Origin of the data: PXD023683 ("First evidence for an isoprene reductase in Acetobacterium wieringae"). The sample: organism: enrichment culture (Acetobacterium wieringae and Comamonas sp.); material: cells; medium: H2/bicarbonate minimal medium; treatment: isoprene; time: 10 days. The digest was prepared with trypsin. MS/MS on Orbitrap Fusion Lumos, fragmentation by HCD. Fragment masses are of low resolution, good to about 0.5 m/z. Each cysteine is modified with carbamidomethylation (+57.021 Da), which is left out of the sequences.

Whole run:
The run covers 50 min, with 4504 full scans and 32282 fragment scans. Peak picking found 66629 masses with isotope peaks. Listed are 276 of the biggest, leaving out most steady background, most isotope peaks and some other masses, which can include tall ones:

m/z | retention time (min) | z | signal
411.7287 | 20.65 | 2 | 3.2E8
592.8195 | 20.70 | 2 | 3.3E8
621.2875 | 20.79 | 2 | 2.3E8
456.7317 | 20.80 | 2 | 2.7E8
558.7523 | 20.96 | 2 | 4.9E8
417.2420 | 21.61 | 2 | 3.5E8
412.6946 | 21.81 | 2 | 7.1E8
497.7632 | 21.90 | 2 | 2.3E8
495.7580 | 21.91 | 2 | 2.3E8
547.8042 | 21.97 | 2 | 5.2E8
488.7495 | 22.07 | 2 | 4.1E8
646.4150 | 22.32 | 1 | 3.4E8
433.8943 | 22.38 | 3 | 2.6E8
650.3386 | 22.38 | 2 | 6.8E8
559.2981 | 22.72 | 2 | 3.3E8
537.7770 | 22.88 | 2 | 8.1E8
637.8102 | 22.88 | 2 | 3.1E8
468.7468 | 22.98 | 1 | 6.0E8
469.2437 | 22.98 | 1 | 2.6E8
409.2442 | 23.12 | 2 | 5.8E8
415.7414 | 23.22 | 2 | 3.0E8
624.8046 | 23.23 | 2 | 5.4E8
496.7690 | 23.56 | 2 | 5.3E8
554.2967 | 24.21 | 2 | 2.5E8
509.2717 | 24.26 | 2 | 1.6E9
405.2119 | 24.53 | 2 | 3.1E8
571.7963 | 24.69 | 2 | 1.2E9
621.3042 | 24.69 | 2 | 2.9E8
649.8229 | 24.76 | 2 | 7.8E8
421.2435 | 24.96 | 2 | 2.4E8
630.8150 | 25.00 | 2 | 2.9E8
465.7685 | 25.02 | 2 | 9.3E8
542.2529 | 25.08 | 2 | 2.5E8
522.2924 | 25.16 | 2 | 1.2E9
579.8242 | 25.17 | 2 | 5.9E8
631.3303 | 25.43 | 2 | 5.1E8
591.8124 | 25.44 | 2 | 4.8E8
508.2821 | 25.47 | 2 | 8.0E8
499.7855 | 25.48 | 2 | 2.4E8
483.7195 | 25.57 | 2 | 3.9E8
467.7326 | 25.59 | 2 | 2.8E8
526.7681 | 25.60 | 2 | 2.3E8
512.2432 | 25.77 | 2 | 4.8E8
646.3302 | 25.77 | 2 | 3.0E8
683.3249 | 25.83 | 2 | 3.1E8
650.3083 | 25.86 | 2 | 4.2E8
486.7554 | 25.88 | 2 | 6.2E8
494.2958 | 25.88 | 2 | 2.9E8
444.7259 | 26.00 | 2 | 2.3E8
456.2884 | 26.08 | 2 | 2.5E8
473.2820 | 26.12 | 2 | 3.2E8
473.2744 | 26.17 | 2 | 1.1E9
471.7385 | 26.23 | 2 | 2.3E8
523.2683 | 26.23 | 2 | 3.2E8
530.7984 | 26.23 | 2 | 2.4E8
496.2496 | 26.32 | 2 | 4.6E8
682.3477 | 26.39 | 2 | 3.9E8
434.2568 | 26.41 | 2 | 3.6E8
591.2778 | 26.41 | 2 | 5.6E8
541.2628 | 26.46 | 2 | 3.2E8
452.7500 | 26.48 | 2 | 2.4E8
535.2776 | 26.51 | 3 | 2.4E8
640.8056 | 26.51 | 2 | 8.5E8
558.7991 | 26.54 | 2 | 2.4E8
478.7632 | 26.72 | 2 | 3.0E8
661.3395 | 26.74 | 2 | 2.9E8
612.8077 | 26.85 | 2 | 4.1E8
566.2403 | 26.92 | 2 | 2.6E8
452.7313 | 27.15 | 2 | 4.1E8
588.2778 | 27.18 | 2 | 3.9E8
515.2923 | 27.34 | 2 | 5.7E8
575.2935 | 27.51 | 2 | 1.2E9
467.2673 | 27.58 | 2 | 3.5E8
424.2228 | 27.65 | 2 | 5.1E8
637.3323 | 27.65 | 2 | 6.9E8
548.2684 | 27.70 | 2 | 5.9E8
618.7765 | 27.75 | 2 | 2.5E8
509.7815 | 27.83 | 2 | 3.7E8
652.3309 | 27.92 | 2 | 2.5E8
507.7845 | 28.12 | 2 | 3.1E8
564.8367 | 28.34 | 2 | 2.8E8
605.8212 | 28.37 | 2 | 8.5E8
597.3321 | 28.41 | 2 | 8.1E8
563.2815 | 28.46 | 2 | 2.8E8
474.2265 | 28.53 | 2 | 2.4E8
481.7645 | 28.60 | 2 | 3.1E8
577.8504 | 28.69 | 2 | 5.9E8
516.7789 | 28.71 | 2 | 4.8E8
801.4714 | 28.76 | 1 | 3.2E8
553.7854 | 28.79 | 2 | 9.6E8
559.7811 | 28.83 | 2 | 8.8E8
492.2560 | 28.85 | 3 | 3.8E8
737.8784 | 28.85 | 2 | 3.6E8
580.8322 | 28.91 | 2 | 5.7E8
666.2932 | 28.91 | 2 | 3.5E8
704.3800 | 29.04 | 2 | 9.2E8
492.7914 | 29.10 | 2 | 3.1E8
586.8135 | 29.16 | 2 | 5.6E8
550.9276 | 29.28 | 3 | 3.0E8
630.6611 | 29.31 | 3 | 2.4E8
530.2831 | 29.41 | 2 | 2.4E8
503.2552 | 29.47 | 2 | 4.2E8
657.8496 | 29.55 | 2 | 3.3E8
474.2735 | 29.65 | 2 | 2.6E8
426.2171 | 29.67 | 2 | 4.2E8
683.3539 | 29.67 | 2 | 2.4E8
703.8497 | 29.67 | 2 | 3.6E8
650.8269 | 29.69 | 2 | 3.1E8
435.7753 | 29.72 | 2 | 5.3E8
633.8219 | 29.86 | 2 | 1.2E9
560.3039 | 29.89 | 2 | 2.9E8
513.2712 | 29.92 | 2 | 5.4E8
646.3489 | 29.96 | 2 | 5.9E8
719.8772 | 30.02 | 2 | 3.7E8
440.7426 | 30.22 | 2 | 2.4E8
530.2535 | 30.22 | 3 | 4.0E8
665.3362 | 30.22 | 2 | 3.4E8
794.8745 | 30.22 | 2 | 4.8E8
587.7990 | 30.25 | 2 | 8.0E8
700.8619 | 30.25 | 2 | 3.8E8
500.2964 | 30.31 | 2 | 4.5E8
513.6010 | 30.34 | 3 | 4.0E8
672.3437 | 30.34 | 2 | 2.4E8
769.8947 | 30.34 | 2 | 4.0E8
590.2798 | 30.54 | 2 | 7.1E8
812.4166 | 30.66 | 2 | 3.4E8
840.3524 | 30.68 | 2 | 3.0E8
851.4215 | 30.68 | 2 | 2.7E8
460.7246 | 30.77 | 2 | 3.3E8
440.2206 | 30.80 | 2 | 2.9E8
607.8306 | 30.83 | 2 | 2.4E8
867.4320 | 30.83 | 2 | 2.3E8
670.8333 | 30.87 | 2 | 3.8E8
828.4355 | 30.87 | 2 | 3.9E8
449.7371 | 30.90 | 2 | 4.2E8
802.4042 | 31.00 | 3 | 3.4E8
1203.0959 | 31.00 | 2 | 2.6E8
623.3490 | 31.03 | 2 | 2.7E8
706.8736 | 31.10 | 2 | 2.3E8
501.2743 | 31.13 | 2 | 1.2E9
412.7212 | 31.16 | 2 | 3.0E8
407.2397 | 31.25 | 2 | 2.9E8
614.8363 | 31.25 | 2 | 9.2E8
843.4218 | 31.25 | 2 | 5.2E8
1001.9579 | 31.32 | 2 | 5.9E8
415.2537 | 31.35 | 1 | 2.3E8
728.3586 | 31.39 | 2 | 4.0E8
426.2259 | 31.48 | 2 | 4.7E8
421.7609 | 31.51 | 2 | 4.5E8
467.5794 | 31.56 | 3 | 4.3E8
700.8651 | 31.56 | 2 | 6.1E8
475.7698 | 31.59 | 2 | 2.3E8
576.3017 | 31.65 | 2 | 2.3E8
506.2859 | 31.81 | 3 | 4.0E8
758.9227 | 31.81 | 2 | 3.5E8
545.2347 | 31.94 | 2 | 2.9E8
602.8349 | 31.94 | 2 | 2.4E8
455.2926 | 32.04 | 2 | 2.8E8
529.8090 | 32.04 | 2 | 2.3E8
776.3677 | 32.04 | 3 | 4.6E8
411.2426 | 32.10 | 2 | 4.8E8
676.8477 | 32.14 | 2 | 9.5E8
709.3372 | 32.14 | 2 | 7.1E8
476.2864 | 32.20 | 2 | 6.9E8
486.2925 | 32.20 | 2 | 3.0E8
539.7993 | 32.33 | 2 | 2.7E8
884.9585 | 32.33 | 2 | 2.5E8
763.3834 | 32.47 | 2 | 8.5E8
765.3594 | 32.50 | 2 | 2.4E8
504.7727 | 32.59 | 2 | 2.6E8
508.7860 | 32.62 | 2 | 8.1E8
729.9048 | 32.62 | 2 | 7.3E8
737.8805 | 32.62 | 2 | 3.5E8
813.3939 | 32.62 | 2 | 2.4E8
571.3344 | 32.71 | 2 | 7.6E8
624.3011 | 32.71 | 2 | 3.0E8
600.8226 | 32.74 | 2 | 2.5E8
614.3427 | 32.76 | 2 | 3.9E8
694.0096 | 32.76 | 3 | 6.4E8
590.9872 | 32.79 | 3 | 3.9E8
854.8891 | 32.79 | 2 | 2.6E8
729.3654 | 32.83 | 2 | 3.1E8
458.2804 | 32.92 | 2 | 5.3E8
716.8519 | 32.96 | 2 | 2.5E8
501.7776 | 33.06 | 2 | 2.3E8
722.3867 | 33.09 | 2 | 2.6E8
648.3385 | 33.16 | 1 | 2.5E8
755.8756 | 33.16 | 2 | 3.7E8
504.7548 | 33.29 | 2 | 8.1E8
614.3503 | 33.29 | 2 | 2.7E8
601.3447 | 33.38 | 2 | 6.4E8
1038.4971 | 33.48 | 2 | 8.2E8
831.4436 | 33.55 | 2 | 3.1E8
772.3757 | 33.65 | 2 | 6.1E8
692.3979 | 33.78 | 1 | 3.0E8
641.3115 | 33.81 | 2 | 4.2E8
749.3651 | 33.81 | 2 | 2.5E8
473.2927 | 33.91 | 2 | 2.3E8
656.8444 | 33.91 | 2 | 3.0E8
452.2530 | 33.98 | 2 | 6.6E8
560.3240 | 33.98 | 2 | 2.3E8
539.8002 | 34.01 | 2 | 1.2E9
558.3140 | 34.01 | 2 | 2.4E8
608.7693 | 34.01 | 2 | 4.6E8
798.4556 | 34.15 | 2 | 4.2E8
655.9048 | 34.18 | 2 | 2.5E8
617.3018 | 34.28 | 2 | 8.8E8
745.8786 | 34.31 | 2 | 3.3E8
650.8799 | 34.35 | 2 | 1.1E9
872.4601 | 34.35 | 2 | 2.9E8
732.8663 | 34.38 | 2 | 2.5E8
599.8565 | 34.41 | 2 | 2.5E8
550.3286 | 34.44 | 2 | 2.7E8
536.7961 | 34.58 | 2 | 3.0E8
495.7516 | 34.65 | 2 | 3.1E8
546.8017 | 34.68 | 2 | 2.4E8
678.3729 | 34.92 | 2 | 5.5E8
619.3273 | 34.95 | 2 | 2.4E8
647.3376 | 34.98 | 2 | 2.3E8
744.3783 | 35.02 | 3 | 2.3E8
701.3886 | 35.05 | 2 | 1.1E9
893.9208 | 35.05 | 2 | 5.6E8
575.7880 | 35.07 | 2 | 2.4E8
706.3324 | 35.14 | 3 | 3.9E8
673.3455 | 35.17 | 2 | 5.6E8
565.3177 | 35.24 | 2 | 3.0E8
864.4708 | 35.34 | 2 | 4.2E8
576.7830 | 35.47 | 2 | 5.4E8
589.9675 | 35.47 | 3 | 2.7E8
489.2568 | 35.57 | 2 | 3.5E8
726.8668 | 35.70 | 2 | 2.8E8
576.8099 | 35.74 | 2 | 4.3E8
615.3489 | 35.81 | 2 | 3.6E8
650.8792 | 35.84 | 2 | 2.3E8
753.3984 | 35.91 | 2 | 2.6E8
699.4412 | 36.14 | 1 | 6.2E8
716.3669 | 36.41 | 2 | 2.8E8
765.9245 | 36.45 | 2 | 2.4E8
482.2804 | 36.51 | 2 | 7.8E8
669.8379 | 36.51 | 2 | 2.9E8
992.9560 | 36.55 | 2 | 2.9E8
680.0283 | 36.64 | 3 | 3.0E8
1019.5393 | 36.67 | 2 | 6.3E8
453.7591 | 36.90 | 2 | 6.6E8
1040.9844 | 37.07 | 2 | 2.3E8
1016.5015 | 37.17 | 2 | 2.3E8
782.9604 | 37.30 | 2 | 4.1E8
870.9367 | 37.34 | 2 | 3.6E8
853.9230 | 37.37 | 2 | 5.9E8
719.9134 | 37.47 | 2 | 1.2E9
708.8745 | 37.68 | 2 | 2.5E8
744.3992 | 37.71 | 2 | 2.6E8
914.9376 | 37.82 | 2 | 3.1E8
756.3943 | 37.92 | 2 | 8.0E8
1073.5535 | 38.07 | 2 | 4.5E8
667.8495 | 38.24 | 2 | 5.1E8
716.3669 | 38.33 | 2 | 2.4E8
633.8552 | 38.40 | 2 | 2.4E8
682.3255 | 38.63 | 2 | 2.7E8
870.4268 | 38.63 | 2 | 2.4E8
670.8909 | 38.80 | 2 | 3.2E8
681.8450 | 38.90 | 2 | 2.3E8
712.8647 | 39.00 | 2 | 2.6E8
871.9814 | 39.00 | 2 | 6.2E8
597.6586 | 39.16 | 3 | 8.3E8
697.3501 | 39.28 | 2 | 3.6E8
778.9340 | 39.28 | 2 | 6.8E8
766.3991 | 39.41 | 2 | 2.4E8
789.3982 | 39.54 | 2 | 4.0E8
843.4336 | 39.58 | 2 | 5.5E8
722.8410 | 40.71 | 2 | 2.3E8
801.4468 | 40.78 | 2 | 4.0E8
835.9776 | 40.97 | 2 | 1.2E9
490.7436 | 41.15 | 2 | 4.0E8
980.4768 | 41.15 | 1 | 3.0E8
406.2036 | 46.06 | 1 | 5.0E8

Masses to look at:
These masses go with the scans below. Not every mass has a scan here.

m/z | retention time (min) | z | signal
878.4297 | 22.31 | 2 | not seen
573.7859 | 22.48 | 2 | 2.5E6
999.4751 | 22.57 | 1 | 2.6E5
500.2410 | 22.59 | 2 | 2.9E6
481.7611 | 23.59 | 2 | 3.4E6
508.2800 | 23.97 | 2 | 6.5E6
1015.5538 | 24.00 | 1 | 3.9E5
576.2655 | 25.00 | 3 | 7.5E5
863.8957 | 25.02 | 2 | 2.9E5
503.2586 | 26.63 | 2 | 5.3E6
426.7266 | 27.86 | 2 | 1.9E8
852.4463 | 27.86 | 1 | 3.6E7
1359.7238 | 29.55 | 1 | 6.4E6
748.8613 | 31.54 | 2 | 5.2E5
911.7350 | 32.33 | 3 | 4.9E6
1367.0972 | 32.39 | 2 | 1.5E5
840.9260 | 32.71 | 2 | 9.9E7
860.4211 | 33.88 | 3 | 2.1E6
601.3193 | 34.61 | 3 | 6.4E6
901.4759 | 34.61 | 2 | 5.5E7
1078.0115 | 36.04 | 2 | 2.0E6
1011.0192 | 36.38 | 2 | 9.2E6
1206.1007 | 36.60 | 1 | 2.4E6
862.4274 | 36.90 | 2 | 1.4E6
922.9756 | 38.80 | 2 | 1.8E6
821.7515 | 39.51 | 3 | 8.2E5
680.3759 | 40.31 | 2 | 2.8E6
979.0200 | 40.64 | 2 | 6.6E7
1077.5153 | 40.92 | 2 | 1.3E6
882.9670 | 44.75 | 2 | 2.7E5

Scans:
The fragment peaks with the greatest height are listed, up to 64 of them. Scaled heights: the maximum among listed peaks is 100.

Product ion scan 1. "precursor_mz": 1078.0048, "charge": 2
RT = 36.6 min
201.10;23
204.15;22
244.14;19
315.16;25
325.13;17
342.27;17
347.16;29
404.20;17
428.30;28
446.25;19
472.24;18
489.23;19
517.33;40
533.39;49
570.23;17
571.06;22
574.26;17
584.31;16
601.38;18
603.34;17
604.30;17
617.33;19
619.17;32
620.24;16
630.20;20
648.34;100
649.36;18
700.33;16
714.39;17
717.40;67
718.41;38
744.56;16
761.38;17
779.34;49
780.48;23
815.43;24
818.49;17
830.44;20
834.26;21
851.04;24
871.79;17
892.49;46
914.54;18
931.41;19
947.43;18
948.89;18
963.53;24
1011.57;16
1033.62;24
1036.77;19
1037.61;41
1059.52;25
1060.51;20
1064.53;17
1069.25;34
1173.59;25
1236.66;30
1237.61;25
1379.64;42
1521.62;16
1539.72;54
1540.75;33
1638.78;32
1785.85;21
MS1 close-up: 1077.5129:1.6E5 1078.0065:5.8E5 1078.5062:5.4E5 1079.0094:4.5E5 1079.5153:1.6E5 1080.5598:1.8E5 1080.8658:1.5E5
Sequence: LGAGAFVCGEETALMN(+0.98)SIEGK (99%)
Peaks accounted for: 204.15 y2, 315.16 y3-H2O, 342.27 a5, 428.30 y4-H2O, 446.25 y4, 489.23 a6, 517.33 b6, 533.39 y5, 648.34 y6, 649.36 y6 isotope, 761.38 y7-H2O or y14-H2O++, 779.34 y7, 780.48 y7 isotope, 815.43 b9-H2O, 892.49 y8, 963.53 y9, 1064.53 y10, 1069.25 precursor-H2O++, 1379.64 y13, 1521.62 y14-H2O, 1539.72 y14, 1540.75 y14 isotope, 1638.78 y15, 1785.85 y16

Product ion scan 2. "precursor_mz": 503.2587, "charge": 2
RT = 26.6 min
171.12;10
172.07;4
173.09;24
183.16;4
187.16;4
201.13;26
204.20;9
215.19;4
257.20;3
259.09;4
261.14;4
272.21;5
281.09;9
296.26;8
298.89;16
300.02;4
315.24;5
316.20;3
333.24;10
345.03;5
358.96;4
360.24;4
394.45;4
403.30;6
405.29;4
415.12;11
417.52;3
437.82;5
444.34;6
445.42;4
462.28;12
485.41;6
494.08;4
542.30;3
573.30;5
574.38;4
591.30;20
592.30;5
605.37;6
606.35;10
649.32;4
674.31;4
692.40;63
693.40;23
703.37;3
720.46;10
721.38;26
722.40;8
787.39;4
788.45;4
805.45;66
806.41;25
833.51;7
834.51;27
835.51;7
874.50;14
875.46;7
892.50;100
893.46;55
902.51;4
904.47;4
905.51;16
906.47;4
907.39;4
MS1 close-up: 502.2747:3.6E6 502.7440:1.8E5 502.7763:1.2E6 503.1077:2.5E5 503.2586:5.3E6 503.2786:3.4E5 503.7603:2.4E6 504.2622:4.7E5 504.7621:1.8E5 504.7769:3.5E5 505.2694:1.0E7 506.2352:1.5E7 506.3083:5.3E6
Sequence: ISLTEEEGK (99%)
Peaks accounted for: 173.09 a2, 183.16 b2-H2O, 187.16 y2-NH3, 201.13 b2, 204.20 y2, 296.26 b3-H2O, 315.24 y3-H2O, 333.24 y3, 403.30 y7++, 444.34 y4-H2O, 462.28 y4, 573.30 y5-H2O, 591.30 y5, 592.30 y5 isotope, 674.31 y6-H2O, 692.40 y6, 693.40 y6 isotope, 787.39 y7-H2O, 805.45 y7, 806.41 y7 isotope, 874.50 y8-H2O, 892.50 y8, 893.46 y8 isotope

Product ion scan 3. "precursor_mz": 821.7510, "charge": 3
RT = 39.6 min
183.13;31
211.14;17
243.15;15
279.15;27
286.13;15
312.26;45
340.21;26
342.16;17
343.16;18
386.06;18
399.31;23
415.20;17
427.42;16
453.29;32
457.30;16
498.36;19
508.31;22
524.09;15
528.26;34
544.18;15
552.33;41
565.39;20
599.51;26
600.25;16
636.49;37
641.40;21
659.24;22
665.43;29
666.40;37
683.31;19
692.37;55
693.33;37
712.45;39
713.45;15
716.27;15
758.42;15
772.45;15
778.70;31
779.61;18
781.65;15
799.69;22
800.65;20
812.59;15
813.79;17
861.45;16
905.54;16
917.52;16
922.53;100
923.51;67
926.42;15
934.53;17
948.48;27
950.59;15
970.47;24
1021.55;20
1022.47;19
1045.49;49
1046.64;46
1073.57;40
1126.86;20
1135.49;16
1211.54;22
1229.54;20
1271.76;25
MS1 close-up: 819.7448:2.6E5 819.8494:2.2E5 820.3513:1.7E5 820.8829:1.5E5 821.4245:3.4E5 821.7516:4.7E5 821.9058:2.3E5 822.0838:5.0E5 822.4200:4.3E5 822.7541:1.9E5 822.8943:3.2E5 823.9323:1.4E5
Sequence: PIELVLLNACECEPILTADHR (99%)
Peaks accounted for: 183.13 a2, 211.14 b2, 312.26 y2 or a3, 340.21 b3, 453.29 b4, 498.36 y4, 552.33 b5, 665.43 b6, 712.45 y6, 713.45 y6 isotope, 905.54 y8-NH3, 922.53 y8, 923.51 y8 isotope, 1211.54 y10

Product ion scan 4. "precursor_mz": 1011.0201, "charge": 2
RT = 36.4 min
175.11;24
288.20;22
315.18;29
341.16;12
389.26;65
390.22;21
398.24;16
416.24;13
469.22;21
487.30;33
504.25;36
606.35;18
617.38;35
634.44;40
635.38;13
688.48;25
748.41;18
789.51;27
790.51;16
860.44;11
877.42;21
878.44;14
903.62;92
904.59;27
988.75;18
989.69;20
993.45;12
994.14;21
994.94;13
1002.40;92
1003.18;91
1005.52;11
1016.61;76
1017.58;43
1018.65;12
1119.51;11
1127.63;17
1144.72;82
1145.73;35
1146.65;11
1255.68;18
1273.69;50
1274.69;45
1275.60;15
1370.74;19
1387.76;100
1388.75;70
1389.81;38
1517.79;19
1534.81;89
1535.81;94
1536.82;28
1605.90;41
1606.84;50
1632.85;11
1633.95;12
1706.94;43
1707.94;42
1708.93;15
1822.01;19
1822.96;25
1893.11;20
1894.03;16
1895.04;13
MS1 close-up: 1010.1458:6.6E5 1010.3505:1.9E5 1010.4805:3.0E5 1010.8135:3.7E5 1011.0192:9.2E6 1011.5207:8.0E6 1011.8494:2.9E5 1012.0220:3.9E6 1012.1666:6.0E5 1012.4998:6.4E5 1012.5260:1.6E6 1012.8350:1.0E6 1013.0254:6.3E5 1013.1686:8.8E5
Sequence: KADTAFNEQLNTALDTLR (99%)
Peaks accounted for: 175.11 y1, 288.20 y2, 315.18 b3, 389.26 y3, 390.22 y3 isotope, 398.24 b4-H2O, 416.24 b4, 469.22 b5-H2O, 487.30 b5, 504.25 y4, 606.35 a6, 617.38 y5, 634.44 b6, 635.38 b6 isotope, 688.48 y6, 748.41 b7, 789.51 y7, 790.51 y7 isotope, 860.44 b8-NH3, 877.42 b8, 878.44 b8 isotope, 903.62 y8, 904.59 y8 isotope, 1002.40 precursor-H2O++, 1005.52 b9, 1016.61 y9, 1017.58 y9 isotope, 1127.63 y10-NH3, 1144.72 y10, 1145.73 y10 isotope, 1255.68 y11-H2O, 1273.69 y11, 1274.69 y11 isotope, 1370.74 y12-NH3, 1387.76 y12, 1388.75 y12 isotope, 1517.79 b14, 1534.81 y13, 1535.81 y13 isotope, 1605.90 y14, 1606.84 y14 isotope, 1632.85 b15, 1633.95 b15 isotope, 1706.94 y15, 1707.94 y15 isotope, 1822.01 y16, 1822.96 y16 isotope, 1893.11 y17, 1894.03 y17 isotope

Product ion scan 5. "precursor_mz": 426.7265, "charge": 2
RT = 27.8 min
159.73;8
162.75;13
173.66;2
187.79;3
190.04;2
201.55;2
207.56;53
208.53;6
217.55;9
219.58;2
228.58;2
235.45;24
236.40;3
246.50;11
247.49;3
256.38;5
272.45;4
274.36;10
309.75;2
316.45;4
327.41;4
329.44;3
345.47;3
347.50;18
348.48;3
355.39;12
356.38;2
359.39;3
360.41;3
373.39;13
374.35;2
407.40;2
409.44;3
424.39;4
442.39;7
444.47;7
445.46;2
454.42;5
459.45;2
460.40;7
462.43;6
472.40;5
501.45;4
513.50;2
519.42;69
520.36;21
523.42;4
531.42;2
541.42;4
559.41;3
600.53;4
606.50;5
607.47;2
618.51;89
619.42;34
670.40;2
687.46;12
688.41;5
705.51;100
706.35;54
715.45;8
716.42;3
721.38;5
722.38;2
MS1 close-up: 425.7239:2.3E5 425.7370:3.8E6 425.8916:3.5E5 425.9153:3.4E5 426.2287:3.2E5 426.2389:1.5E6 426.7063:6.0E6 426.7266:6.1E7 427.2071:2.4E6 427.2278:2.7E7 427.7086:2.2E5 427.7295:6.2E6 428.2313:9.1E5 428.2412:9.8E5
Sequence: FSVGDTVK (99%)
Peaks accounted for: 235.45 b2, 246.50 y2, 316.45 b3-H2O, 329.44 y3-H2O, 347.50 y3, 373.39 b4-H2O, 374.35 b4-H2O isotope, 444.47 y4-H2O, 462.43 y4, 501.45 y5-H2O, 519.42 y5, 520.36 y5 isotope, 600.53 y6-H2O, 618.51 y6, 619.42 y6 isotope, 687.46 y7-H2O, 705.51 y7, 706.35 y7 isotope

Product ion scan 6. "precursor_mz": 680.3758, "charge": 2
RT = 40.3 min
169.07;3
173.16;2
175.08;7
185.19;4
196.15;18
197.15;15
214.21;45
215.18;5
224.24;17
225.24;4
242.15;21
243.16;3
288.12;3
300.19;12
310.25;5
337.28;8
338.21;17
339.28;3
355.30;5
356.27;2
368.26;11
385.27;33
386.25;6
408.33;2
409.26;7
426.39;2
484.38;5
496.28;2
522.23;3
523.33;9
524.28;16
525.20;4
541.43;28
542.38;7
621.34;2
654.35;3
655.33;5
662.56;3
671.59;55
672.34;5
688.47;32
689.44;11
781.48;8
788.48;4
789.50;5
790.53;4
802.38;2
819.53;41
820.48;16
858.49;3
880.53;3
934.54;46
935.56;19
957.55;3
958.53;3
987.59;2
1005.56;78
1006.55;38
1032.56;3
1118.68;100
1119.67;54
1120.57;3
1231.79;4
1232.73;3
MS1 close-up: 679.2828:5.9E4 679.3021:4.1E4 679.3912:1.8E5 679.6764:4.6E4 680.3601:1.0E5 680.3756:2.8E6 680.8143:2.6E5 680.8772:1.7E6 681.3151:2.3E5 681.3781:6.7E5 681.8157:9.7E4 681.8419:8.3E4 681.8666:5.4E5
Sequence: QIIADMFGVPIR (99%)
Peaks accounted for: 175.08 y1, 214.21 a2, 224.24 b2-H2O, 242.15 b2, 288.12 y2, 337.28 b3-H2O, 338.21 b3-NH3, 355.30 b3, 368.26 y3-NH3, 385.27 y3, 386.25 y3 isotope, 408.33 b4-H2O, 409.26 b4-NH3, 426.39 b4, 484.38 y4, 523.33 b5-H2O, 524.28 b5-NH3, 525.20 b5-NH3 isotope, 541.43 y5 or b5, 654.35 b6-H2O, 655.33 b6-NH3, 671.59 precursor-H2O++, 688.47 y6, 689.44 y6 isotope, 819.53 y7, 820.48 y7 isotope, 858.49 b8-H2O, 934.54 y8, 935.56 y8 isotope, 957.55 b9-H2O, 987.59 y9-H2O, 1005.56 y9, 1006.55 y9 isotope, 1118.68 y10, 1119.67 y10 isotope, 1231.79 y11, 1232.73 y11 isotope

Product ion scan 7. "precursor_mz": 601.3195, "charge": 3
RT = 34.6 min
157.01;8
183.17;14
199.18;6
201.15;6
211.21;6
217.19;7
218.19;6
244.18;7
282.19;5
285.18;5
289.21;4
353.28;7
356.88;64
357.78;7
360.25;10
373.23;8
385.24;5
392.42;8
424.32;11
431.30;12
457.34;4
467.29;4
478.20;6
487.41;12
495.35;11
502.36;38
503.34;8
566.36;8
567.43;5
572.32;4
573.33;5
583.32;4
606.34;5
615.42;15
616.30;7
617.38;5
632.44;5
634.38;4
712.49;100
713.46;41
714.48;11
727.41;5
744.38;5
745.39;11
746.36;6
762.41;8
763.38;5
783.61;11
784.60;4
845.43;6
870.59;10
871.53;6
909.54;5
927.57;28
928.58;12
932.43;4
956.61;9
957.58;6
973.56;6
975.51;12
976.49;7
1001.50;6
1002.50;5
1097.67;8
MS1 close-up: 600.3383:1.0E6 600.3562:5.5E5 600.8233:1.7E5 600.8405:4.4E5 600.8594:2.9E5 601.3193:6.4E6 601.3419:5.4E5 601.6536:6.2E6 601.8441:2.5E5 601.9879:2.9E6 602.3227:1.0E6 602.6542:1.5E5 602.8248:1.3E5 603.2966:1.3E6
Sequence: GVFSNEAGLGSAPIAAAAAK (99%)
Peaks accounted for: 157.01 b2, 201.15 y2-NH3, 289.21 y3, 356.88 y8++, 360.25 y4, 373.23 b4-H2O, 392.42 y9++, 431.30 y5, 502.36 y6, 503.34 y6 isotope, 606.34 a6, 615.42 y7, 634.38 b6, 712.49 y8, 713.46 y8 isotope, 744.38 b8-H2O, 745.39 b8-NH3, 746.36 b8-NH3 isotope, 762.41 b8, 763.38 b8 isotope, 783.61 y9, 784.60 y9 isotope, 870.59 y10, 871.53 y10 isotope, 909.54 y11-H2O, 927.57 y11, 928.58 y11 isotope, 932.43 b10, 1001.50 b11-H2O, 1097.67 y13

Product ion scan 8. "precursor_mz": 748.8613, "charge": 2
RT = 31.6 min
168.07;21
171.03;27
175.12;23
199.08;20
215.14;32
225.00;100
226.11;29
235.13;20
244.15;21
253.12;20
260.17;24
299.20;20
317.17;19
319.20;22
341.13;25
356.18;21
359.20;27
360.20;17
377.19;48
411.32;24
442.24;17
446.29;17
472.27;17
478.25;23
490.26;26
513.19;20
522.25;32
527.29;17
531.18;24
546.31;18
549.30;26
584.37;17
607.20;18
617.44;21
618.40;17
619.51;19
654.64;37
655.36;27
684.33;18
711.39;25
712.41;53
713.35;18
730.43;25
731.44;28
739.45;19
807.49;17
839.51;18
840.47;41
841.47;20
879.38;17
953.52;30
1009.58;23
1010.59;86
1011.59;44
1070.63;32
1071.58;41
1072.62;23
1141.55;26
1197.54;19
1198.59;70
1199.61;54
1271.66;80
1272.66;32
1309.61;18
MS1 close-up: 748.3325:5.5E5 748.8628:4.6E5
Sequence: GIQGMGLQYATSN(+0.98)R (95%)
Peaks accounted for: 171.03 b2, 175.12 y1, 299.20 b3, 356.18 b4, 359.20 y3-H2O, 377.19 y3, 478.25 y4, 527.29 b6-NH3, 549.30 y5, 712.41 y6, 713.35 y6 isotope, 840.47 y7, 841.47 y7 isotope, 953.52 y8, 1010.59 y9, 1011.59 y9 isotope, 1141.55 y10, 1198.59 y11, 1199.61 y11 isotope, 1309.61 y12-NH3

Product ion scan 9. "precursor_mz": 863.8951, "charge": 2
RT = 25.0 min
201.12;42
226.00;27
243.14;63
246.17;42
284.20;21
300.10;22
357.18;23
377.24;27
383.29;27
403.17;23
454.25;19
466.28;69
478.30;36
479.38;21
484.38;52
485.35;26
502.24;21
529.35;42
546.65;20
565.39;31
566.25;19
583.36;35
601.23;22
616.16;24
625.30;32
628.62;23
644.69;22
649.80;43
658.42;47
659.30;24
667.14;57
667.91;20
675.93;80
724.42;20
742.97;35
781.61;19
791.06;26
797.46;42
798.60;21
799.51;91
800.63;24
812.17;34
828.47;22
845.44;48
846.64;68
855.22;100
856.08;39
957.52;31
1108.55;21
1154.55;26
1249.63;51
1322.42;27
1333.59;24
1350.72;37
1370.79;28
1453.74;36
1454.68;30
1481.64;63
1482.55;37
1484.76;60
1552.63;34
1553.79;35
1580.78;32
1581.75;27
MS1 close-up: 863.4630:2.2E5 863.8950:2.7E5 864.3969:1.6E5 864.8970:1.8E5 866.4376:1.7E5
Sequence: NQNSENNRYETMVK (99%)
Peaks accounted for: 226.00 b2-NH3, 243.14 b2, 246.17 y2, 357.18 b3, 377.24 y3, 478.30 y4, 625.30 b10++, 675.93 b11++, 742.97 y12++, 791.06 b13++, 855.22 precursor-H2O++, 957.52 b8, 1154.55 y9, 1249.63 b10, 1333.59 b11-NH3, 1350.72 b11, 1370.79 y11, 1481.64 b12, 1482.55 b12 isotope, 1484.76 y12, 1580.78 b13, 1581.75 b13 isotope

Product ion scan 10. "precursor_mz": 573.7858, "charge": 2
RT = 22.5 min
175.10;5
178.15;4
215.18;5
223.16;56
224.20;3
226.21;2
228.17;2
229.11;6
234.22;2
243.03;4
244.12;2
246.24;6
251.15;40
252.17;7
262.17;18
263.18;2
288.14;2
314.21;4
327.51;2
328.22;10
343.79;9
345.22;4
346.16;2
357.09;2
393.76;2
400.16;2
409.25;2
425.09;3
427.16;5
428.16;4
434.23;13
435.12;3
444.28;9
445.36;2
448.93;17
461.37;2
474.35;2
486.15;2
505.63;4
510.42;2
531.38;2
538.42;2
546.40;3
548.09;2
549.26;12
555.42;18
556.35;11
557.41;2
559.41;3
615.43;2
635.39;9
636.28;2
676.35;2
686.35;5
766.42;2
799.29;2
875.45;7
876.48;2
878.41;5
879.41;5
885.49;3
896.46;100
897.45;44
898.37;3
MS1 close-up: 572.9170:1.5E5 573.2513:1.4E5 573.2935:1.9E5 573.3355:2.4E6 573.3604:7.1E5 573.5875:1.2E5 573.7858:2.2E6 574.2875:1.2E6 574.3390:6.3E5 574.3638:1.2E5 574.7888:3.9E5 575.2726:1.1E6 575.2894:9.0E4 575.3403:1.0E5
Sequence: HIPLHN(+0.98)GDSR (98%)
Peaks accounted for: 175.10 y1, 223.16 a2, 251.15 b2, 262.17 y2, 343.79 y6++, 434.23 y4, 435.12 y4 isotope, 444.28 b4-NH3, 445.36 b4-NH3 isotope, 448.93 y8++, 461.37 b4, 549.26 y5, 686.35 y6, 878.41 y8-H2O, 885.49 b8, 896.46 y8, 897.45 y8 isotope

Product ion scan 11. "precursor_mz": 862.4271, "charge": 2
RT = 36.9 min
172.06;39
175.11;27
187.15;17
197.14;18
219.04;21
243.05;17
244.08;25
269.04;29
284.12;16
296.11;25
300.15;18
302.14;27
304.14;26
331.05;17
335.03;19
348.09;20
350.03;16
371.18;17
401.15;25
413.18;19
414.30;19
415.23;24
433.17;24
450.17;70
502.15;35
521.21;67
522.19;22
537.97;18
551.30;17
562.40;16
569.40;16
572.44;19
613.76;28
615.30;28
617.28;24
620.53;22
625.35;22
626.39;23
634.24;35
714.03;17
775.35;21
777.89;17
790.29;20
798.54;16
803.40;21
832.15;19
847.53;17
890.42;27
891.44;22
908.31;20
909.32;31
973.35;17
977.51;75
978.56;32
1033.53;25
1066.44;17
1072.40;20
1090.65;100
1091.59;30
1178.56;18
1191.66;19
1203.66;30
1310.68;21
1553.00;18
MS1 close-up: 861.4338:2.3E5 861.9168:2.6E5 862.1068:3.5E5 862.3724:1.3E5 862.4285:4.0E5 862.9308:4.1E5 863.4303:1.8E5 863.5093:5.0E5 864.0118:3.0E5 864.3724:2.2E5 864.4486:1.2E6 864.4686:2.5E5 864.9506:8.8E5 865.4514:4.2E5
Sequence: (+43.01)-QYDAIISSTSITPER (90%)
Peaks accounted for: 172.06 b1, 175.11 y1, 304.14 y2, 335.03 b2, 401.15 y3, 433.17 b3-NH3, 450.17 b3, 502.15 y4, 521.21 b4, 522.19 b4 isotope, 615.30 y5, 617.28 b5-NH3, 634.24 b5, 803.40 y7, 890.42 y8, 977.51 y9, 978.56 y9 isotope, 1090.65 y10, 1091.59 y10 isotope, 1203.66 y11

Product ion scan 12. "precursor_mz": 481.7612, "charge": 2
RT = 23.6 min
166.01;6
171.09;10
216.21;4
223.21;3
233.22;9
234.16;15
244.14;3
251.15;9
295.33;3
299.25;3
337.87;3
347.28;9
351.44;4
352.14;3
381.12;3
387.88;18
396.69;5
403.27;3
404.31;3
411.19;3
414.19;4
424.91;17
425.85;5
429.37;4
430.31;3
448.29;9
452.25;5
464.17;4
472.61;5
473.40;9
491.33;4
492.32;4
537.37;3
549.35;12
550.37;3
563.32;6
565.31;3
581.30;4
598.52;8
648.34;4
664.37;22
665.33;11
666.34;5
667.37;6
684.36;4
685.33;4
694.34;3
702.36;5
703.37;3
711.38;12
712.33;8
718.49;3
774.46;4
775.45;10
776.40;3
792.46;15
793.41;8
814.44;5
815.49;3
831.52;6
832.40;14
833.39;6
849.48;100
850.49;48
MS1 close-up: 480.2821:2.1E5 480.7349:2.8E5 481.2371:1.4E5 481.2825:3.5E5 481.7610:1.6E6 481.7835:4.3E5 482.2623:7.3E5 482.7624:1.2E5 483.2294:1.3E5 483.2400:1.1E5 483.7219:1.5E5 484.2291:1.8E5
Sequence: IGQDTTLSK (99%)
Peaks accounted for: 171.09 b2, 234.16 y2, 299.25 b3, 347.28 y3, 387.88 y7-H2O++, 414.19 b4, 448.29 y4, 549.35 y5, 550.37 y5 isotope, 664.37 y6, 665.33 y6 isotope, 711.38 b7-H2O, 774.46 y7-H2O, 775.45 y7-NH3, 776.40 y7-NH3 isotope, 792.46 y7, 793.41 y7 isotope, 831.52 y8-H2O, 832.40 y8-NH3, 833.39 y8-NH3 isotope, 849.48 y8, 850.49 y8 isotope

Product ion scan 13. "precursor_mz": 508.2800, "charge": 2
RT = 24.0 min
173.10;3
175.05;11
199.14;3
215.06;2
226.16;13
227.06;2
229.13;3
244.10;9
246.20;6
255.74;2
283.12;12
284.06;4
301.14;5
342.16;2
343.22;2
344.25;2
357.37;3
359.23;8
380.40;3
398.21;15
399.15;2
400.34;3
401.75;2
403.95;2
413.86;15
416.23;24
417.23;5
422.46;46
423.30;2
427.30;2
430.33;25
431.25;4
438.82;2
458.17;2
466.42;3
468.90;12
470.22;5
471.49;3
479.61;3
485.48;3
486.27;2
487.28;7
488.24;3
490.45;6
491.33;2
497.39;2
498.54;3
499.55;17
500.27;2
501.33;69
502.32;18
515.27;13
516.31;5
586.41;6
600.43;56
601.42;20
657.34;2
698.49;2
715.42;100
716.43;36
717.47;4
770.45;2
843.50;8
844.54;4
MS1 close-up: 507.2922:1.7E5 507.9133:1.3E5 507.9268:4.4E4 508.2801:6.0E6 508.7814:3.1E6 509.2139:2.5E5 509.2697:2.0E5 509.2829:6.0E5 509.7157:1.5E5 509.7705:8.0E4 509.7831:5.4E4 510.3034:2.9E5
Sequence: GDKDVAAIAR (99%)
Peaks accounted for: 173.10 b2, 175.05 y1, 229.13 y2-NH3, 246.20 y2, 283.12 b3-H2O, 301.14 b3, 359.23 y3, 398.21 b4-H2O, 416.23 b4, 417.23 b4 isotope, 422.46 y8++, 430.33 y4, 431.25 y4 isotope, 487.28 a5, 499.55 precursor-H2O++, 501.33 y5, 502.32 y5 isotope, 515.27 b5, 516.31 b5 isotope, 586.41 b6, 600.43 y6, 601.42 y6 isotope, 657.34 b7, 698.49 y7-NH3, 715.42 y7, 716.43 y7 isotope, 770.45 b8, 843.50 y8, 844.54 y8 isotope

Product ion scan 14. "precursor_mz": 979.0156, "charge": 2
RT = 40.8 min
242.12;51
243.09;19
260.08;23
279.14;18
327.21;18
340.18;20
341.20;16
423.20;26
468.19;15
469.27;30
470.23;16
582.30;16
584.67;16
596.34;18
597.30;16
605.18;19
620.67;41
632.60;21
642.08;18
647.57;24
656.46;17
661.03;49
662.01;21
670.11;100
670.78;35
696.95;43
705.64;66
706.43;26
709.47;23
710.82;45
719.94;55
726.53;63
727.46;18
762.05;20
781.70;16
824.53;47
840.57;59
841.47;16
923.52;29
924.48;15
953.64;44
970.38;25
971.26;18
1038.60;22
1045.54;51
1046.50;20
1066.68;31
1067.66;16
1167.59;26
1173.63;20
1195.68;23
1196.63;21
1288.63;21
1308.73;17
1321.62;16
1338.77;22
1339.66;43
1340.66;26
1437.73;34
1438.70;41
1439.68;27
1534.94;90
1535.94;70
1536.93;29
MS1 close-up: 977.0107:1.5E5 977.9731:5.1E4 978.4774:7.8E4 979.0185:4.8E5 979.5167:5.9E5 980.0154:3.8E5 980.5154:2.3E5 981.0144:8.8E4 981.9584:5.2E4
Sequence: QMYPELELINPANGLVR (99%)
Peaks accounted for: 242.12 b2-H2O, 260.08 b2, 423.20 b3, 709.47 y7-NH3, 726.53 y7, 727.46 y7 isotope, 840.57 y8, 841.47 y8 isotope, 953.64 y9, 970.38 precursor-H2O++, 1066.68 y10, 1067.66 y10 isotope, 1195.68 y11, 1196.63 y11 isotope, 1308.73 y12, 1437.73 y13, 1534.94 y14, 1535.94 y14 isotope

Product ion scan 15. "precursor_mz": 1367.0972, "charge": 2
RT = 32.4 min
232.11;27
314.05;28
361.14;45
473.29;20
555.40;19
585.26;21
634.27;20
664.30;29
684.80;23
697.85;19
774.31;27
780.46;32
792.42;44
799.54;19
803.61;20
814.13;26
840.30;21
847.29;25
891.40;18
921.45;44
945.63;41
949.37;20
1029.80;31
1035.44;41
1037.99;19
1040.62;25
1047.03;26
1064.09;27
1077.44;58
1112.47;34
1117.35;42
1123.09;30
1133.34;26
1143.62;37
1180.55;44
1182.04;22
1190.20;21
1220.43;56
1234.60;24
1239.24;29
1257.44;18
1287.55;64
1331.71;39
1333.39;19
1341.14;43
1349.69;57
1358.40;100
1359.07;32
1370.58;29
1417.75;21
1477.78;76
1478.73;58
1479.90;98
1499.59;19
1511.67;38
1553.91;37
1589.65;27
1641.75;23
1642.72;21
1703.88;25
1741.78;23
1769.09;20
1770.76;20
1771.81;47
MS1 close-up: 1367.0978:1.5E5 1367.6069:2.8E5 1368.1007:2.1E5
Sequence: EFGDLSENAEYDEAKNEQGFVEGR (99%)
Peaks accounted for: 232.11 y2, 361.14 y3, 664.30 y6, 774.31 y7-H2O, 792.42 y7, 921.45 y8, 1035.44 y9, 1064.09 b19++, 1234.60 y11, 1358.40 precursor-H2O++, 1359.07 precursor-NH3++, 1370.58 b12, 1478.73 y13, 1499.59 b13, 1641.75 y14, 1642.72 y14 isotope, 1770.76 y15

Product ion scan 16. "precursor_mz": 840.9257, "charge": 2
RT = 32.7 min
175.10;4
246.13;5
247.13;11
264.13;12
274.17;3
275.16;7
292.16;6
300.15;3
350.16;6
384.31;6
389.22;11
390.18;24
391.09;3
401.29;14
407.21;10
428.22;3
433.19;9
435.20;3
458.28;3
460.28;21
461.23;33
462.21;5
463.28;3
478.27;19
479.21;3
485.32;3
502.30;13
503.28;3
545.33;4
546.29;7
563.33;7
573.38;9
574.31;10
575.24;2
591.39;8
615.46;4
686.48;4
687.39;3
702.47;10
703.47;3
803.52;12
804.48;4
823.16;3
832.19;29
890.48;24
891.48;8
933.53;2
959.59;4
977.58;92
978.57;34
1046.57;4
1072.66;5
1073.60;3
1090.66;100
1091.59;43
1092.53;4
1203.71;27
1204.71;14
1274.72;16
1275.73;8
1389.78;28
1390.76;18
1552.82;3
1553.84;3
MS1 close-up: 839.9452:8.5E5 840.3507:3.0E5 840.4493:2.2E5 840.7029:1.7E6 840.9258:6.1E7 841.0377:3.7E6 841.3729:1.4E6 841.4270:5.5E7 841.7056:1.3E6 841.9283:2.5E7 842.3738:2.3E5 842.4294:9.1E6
Compared with scan 11, this peptide measures about 43.00 Da lighter. The peaks in common include that scan's y3, y4, y5, y7, y8, y9, y10 and y11. Moved by the same mass: that scan's b2 to 292.16, b3 to 407.21, b4 to 478.27, b5 to 591.39.
Sequence: QYDAIISSTSITPER (99%)
Peaks accounted for: 175.10 y1, 264.13 a2, 274.17 b2-H2O, 275.16 b2-NH3, 292.16 b2, 384.31 y3-NH3, 389.22 b3-H2O, 390.18 b3-NH3, 391.09 b3-NH3 isotope, 401.29 y3, 407.21 b3, 460.28 b4-H2O, 461.23 b4-NH3, 462.21 b4-NH3 isotope, 478.27 b4, 479.21 b4 isotope, 485.32 y4-NH3, 502.30 y4, 503.28 y4 isotope, 563.33 a5, 573.38 b5-H2O, 574.31 b5-NH3, 575.24 b5-NH3 isotope, 591.39 b5, 615.46 y5, 702.47 y6, 703.47 y6 isotope, 803.52 y7, 804.48 y7 isotope, 832.19 precursor-H2O++, 890.48 y8, 891.48 y8 isotope, 959.59 y9-H2O, 977.58 y9, 978.57 y9 isotope, 1072.66 y10-H2O, 1090.66 y10, 1091.59 y10 isotope, 1203.71 y11, 1204.71 y11 isotope, 1274.72 y12, 1275.73 y12 isotope, 1389.78 y13, 1390.76 y13 isotope, 1552.82 y14, 1553.84 y14 isotope

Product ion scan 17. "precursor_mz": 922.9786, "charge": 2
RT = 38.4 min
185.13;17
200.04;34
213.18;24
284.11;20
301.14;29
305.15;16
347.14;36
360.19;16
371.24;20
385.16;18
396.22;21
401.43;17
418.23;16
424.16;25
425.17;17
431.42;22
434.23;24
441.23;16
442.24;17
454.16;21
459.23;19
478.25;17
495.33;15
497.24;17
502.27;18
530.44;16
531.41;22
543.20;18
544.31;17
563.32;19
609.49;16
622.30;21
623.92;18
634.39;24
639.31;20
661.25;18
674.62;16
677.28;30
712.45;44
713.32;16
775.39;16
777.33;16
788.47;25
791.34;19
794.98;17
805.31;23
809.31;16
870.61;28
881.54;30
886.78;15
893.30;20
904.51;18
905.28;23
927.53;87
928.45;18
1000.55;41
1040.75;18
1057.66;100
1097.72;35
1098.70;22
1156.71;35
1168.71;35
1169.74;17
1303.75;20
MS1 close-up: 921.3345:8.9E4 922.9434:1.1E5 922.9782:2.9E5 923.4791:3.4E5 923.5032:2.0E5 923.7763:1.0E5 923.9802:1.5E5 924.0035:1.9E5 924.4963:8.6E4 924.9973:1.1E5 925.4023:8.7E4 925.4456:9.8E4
Compared with scan 7, this peptide measures about 43.01 Da heavier. Recurring here: that scan's y4, y6, y8, y10, y11 and y13. Moved by the same mass: that scan's b2 to 200.04, b6 to 677.28, b8 to 805.31.
Sequence: (+43.01)-GVFSNEAGLGSAPIAAAAAK (90%)
Peaks accounted for: 200.04 b2, 347.14 b3, 360.19 y4, 434.23 b4, 502.27 y6, 677.28 b6, 712.45 y8, 713.32 y8 isotope, 777.33 a8, 805.31 b8, 870.61 y10, 927.53 y11, 928.45 y11 isotope, 1040.75 y12, 1097.72 y13, 1098.70 y13 isotope, 1168.71 y14, 1169.74 y14 isotope

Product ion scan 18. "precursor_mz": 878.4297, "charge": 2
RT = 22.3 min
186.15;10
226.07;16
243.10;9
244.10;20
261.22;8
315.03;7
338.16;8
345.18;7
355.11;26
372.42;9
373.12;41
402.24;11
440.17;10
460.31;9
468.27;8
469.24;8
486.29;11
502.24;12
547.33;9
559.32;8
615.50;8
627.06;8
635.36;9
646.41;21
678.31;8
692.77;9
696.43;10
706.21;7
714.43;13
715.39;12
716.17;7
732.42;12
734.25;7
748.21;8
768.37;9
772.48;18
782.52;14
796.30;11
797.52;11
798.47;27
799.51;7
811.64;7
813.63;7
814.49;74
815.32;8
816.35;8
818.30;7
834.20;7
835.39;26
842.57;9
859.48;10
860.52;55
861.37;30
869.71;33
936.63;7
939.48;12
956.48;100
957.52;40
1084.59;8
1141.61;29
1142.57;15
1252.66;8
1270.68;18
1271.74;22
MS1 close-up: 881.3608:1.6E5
Sequence: ENEIEGKPSGPASAQNK (99%)
Peaks accounted for: 226.07 b2-H2O, 243.10 y2-H2O, 244.10 b2, 261.22 y2, 345.18 a3, 355.11 b3-H2O, 373.12 b3, 460.31 y4, 468.27 b4-H2O, 486.29 b4, 547.33 y5, 627.06 y13-H2O++, 715.39 y7, 772.48 y8 or a7, 782.52 b7-H2O, 859.48 y9, 869.71 precursor-H2O++, 939.48 y10-NH3, 956.48 y10, 957.52 y10 isotope, 1084.59 y11, 1141.61 y12, 1142.57 y12 isotope, 1252.66 y13-H2O, 1270.68 y13

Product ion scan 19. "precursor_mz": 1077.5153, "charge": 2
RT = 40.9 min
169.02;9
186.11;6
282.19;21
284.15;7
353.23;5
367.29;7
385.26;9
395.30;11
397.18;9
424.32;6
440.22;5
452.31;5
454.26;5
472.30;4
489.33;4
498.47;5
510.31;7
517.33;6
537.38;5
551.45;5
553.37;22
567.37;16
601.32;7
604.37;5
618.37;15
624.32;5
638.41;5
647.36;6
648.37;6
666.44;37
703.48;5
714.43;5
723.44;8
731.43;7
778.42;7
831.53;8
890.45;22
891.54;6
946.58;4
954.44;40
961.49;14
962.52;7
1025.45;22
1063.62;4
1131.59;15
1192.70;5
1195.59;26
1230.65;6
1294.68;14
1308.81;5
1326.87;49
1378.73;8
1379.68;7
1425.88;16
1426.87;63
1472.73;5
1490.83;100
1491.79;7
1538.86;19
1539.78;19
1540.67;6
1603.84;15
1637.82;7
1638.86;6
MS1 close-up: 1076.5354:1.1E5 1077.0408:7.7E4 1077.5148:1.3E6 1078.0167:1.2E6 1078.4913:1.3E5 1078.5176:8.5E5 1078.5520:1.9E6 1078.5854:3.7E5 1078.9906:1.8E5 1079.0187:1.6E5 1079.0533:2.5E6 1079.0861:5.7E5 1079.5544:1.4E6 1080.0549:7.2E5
Sequence: LGAGAFVCGEETALMNSIEGK (90%)
Peaks accounted for: 186.11 y2-H2O, 282.19 b4-NH3, 353.23 b5-NH3, 489.33 a6, 517.33 b6, 647.36 y6, 778.42 y7, 1063.62 y10, 1378.73 y13, 1379.68 y13 isotope, 1538.86 y14, 1539.78 y14 isotope, 1603.84 b16-H2O, 1637.82 y15, 1638.86 y15 isotope

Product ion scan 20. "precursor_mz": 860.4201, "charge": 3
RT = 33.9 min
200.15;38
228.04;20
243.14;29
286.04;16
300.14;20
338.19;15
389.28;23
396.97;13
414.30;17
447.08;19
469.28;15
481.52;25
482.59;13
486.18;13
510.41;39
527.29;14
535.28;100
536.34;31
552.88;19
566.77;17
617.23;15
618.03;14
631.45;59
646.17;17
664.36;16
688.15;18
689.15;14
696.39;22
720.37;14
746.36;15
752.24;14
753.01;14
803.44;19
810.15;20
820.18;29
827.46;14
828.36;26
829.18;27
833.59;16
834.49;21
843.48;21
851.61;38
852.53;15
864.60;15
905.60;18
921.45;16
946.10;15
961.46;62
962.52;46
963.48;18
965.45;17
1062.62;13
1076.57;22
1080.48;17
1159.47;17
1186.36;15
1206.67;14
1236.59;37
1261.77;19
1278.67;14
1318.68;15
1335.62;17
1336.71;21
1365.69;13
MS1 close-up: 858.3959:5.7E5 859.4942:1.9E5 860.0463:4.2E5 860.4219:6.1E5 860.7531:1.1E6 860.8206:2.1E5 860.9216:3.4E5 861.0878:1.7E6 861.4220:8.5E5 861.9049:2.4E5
Sequence: NILHMSHEGLELEDPSLEPQYK (99%)
Peaks accounted for: 200.15 a2, 228.04 b2, 389.28 y6++, 510.41 b9++, 535.28 y4, 536.34 y4 isotope, 631.45 b11++, 664.36 y5, 688.15 b12++, 696.39 b6, 752.24 b13++, 810.15 b14++, 864.60 y7, 961.46 y8, 1062.62 b19-H2O++, 1076.57 y9, 1318.68 y11

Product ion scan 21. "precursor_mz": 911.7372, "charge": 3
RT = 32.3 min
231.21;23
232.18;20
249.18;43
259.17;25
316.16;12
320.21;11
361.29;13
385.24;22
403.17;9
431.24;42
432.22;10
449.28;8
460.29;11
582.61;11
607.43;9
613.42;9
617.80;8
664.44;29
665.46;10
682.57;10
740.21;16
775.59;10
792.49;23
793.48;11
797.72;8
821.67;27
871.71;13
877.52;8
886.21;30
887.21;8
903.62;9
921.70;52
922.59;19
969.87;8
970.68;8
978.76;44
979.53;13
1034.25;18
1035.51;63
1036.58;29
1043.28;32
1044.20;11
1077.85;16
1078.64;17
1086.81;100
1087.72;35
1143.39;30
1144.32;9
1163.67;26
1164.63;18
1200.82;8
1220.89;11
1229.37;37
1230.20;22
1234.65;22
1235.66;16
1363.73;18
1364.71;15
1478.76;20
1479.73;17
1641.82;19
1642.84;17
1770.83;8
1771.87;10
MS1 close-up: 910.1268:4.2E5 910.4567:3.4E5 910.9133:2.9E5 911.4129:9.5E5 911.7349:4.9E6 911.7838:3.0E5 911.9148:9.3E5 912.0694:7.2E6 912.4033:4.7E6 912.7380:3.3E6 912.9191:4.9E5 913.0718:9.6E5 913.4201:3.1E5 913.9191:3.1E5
Same neutral mass as scan 15, in a different charge state and at about the same time. Recurring here: scan 15's y3, y6, y7, y9, y11, y13, y14 and y15.
Sequence: EFGDLSENAEYDEAKNEQGFVEGR (99%)
Peaks accounted for: 232.18 y2, 249.18 a2, 259.17 b2-H2O, 316.16 b3-H2O, 361.29 y3, 431.24 b4-H2O, 432.22 b4-H2O isotope, 449.28 b4, 460.29 y4, 582.61 y10++, 607.43 y5, 617.80 y11++, 664.44 y6, 665.46 y6 isotope, 682.57 y12++, 740.21 y13++, 792.49 y7, 793.48 y7 isotope, 821.67 y14++, 886.21 y15++, 921.70 y16++, 978.76 y17++, 1034.25 y18-H2O++, 1035.51 y9, 1036.58 y9 isotope, 1043.28 y18++, 1086.81 y19++, 1143.39 y20++, 1163.67 y10, 1164.63 y10 isotope, 1200.82 y21++, 1229.37 y22++, 1234.65 y11, 1235.66 y11 isotope, 1363.73 y12, 1364.71 y12 isotope, 1478.76 y13, 1479.73 y13 isotope, 1641.82 y14, 1642.84 y14 isotope, 1770.83 y15, 1771.87 y15 isotope

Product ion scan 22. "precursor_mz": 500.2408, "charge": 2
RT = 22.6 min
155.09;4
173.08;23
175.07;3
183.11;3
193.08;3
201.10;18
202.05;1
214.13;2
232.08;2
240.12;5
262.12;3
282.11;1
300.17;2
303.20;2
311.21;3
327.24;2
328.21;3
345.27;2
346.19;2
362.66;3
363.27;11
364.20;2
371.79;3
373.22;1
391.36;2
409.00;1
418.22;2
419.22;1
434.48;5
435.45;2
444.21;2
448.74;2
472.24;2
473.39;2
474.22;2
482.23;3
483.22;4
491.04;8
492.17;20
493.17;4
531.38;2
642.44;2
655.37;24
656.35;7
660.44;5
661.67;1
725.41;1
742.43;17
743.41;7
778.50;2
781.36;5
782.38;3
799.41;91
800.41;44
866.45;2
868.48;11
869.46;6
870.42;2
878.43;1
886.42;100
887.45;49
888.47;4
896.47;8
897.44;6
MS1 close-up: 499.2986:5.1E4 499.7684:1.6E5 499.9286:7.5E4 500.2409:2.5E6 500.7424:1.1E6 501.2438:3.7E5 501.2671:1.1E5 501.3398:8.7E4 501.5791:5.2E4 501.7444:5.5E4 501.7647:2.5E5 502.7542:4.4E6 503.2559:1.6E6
Sequence: LSGSYETSR (99%)
Peaks accounted for: 173.08 a2, 175.07 y1, 183.11 b2-H2O, 201.10 b2, 240.12 b3-H2O, 262.12 y2, 346.19 y3-NH3, 363.27 y3, 364.20 y3 isotope, 371.79 y6++, 492.17 y4, 493.17 y4 isotope, 655.37 y5, 656.35 y5 isotope, 742.43 y6, 743.41 y6 isotope, 781.36 y7-H2O, 799.41 y7, 800.41 y7 isotope, 868.48 y8-H2O, 886.42 y8, 887.45 y8 isotope

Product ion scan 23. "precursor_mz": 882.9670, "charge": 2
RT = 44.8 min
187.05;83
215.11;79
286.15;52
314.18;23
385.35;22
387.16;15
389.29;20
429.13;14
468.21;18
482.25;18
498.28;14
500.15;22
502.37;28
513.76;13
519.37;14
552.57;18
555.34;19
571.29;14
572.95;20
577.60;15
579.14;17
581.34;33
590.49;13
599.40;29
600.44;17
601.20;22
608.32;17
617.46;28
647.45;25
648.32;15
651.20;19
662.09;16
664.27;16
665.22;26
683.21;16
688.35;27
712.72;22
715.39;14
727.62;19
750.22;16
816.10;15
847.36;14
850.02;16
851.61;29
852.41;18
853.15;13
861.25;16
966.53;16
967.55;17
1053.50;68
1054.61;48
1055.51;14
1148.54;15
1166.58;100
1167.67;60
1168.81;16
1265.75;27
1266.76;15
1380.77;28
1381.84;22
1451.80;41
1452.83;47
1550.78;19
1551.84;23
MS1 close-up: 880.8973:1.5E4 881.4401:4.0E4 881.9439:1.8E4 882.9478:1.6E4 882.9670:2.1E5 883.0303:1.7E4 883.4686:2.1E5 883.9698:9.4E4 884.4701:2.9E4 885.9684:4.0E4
Sequence: TIVADVLSDYADILEK (99%)
Peaks accounted for: 187.05 a2, 215.11 b2, 286.15 a3, 314.18 b3, 385.35 b4, 389.29 y3, 482.25 b5-H2O, 500.15 b5, 502.37 y4, 571.29 a6, 581.34 b6-H2O, 599.40 b6, 617.46 y5, 688.35 y6, 712.72 b7, 851.61 y7, 966.53 y8, 1053.50 y9, 1054.61 y9 isotope, 1148.54 b11, 1166.58 y10, 1167.67 y10 isotope, 1265.75 y11, 1266.76 y11 isotope, 1380.77 y12, 1381.84 y12 isotope, 1451.80 y13, 1550.78 y14

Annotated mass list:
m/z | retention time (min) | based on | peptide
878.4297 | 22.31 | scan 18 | ENEIEGKPSGPASAQNK
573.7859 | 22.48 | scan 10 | HIPLHN(+0.98)GDSR
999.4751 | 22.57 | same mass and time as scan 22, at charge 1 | LSGSYETSR
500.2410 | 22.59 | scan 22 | LSGSYETSR
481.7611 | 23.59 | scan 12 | IGQDTTLSK
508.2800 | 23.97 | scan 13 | GDKDVAAIAR
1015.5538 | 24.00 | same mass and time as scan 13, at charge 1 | GDKDVAAIAR
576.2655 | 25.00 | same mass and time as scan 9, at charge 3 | NQNSENNRYETMVK
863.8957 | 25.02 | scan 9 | NQNSENNRYETMVK
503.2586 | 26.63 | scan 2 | ISLTEEEGK
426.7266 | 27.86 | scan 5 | FSVGDTVK
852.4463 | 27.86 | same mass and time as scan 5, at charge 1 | FSVGDTVK
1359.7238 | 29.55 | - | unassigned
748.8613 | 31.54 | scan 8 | GIQGMGLQYATSN(+0.98)R
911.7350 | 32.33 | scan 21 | EFGDLSENAEYDEAKNEQGFVEGR
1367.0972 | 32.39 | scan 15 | EFGDLSENAEYDEAKNEQGFVEGR
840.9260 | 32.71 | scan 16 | QYDAIISSTSITPER
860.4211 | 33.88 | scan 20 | NILHMSHEGLELEDPSLEPQYK
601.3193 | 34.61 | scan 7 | GVFSNEAGLGSAPIAAAAAK
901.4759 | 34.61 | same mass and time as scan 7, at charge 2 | GVFSNEAGLGSAPIAAAAAK
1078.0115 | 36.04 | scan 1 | LGAGAFVCGEETALMN(+0.98)SIEGK
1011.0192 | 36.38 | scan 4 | KADTAFNEQLNTALDTLR
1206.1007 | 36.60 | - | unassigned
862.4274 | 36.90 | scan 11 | (+43.01)-QYDAIISSTSITPER
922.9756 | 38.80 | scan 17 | (+43.01)-GVFSNEAGLGSAPIAAAAAK
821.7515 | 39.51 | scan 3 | PIELVLLNACECEPILTADHR
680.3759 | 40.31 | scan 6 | QIIADMFGVPIR
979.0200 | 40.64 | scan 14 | QMYPELELINPANGLVR
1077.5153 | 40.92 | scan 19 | LGAGAFVCGEETALMNSIEGK
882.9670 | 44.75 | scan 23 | TIVADVLSDYADILEK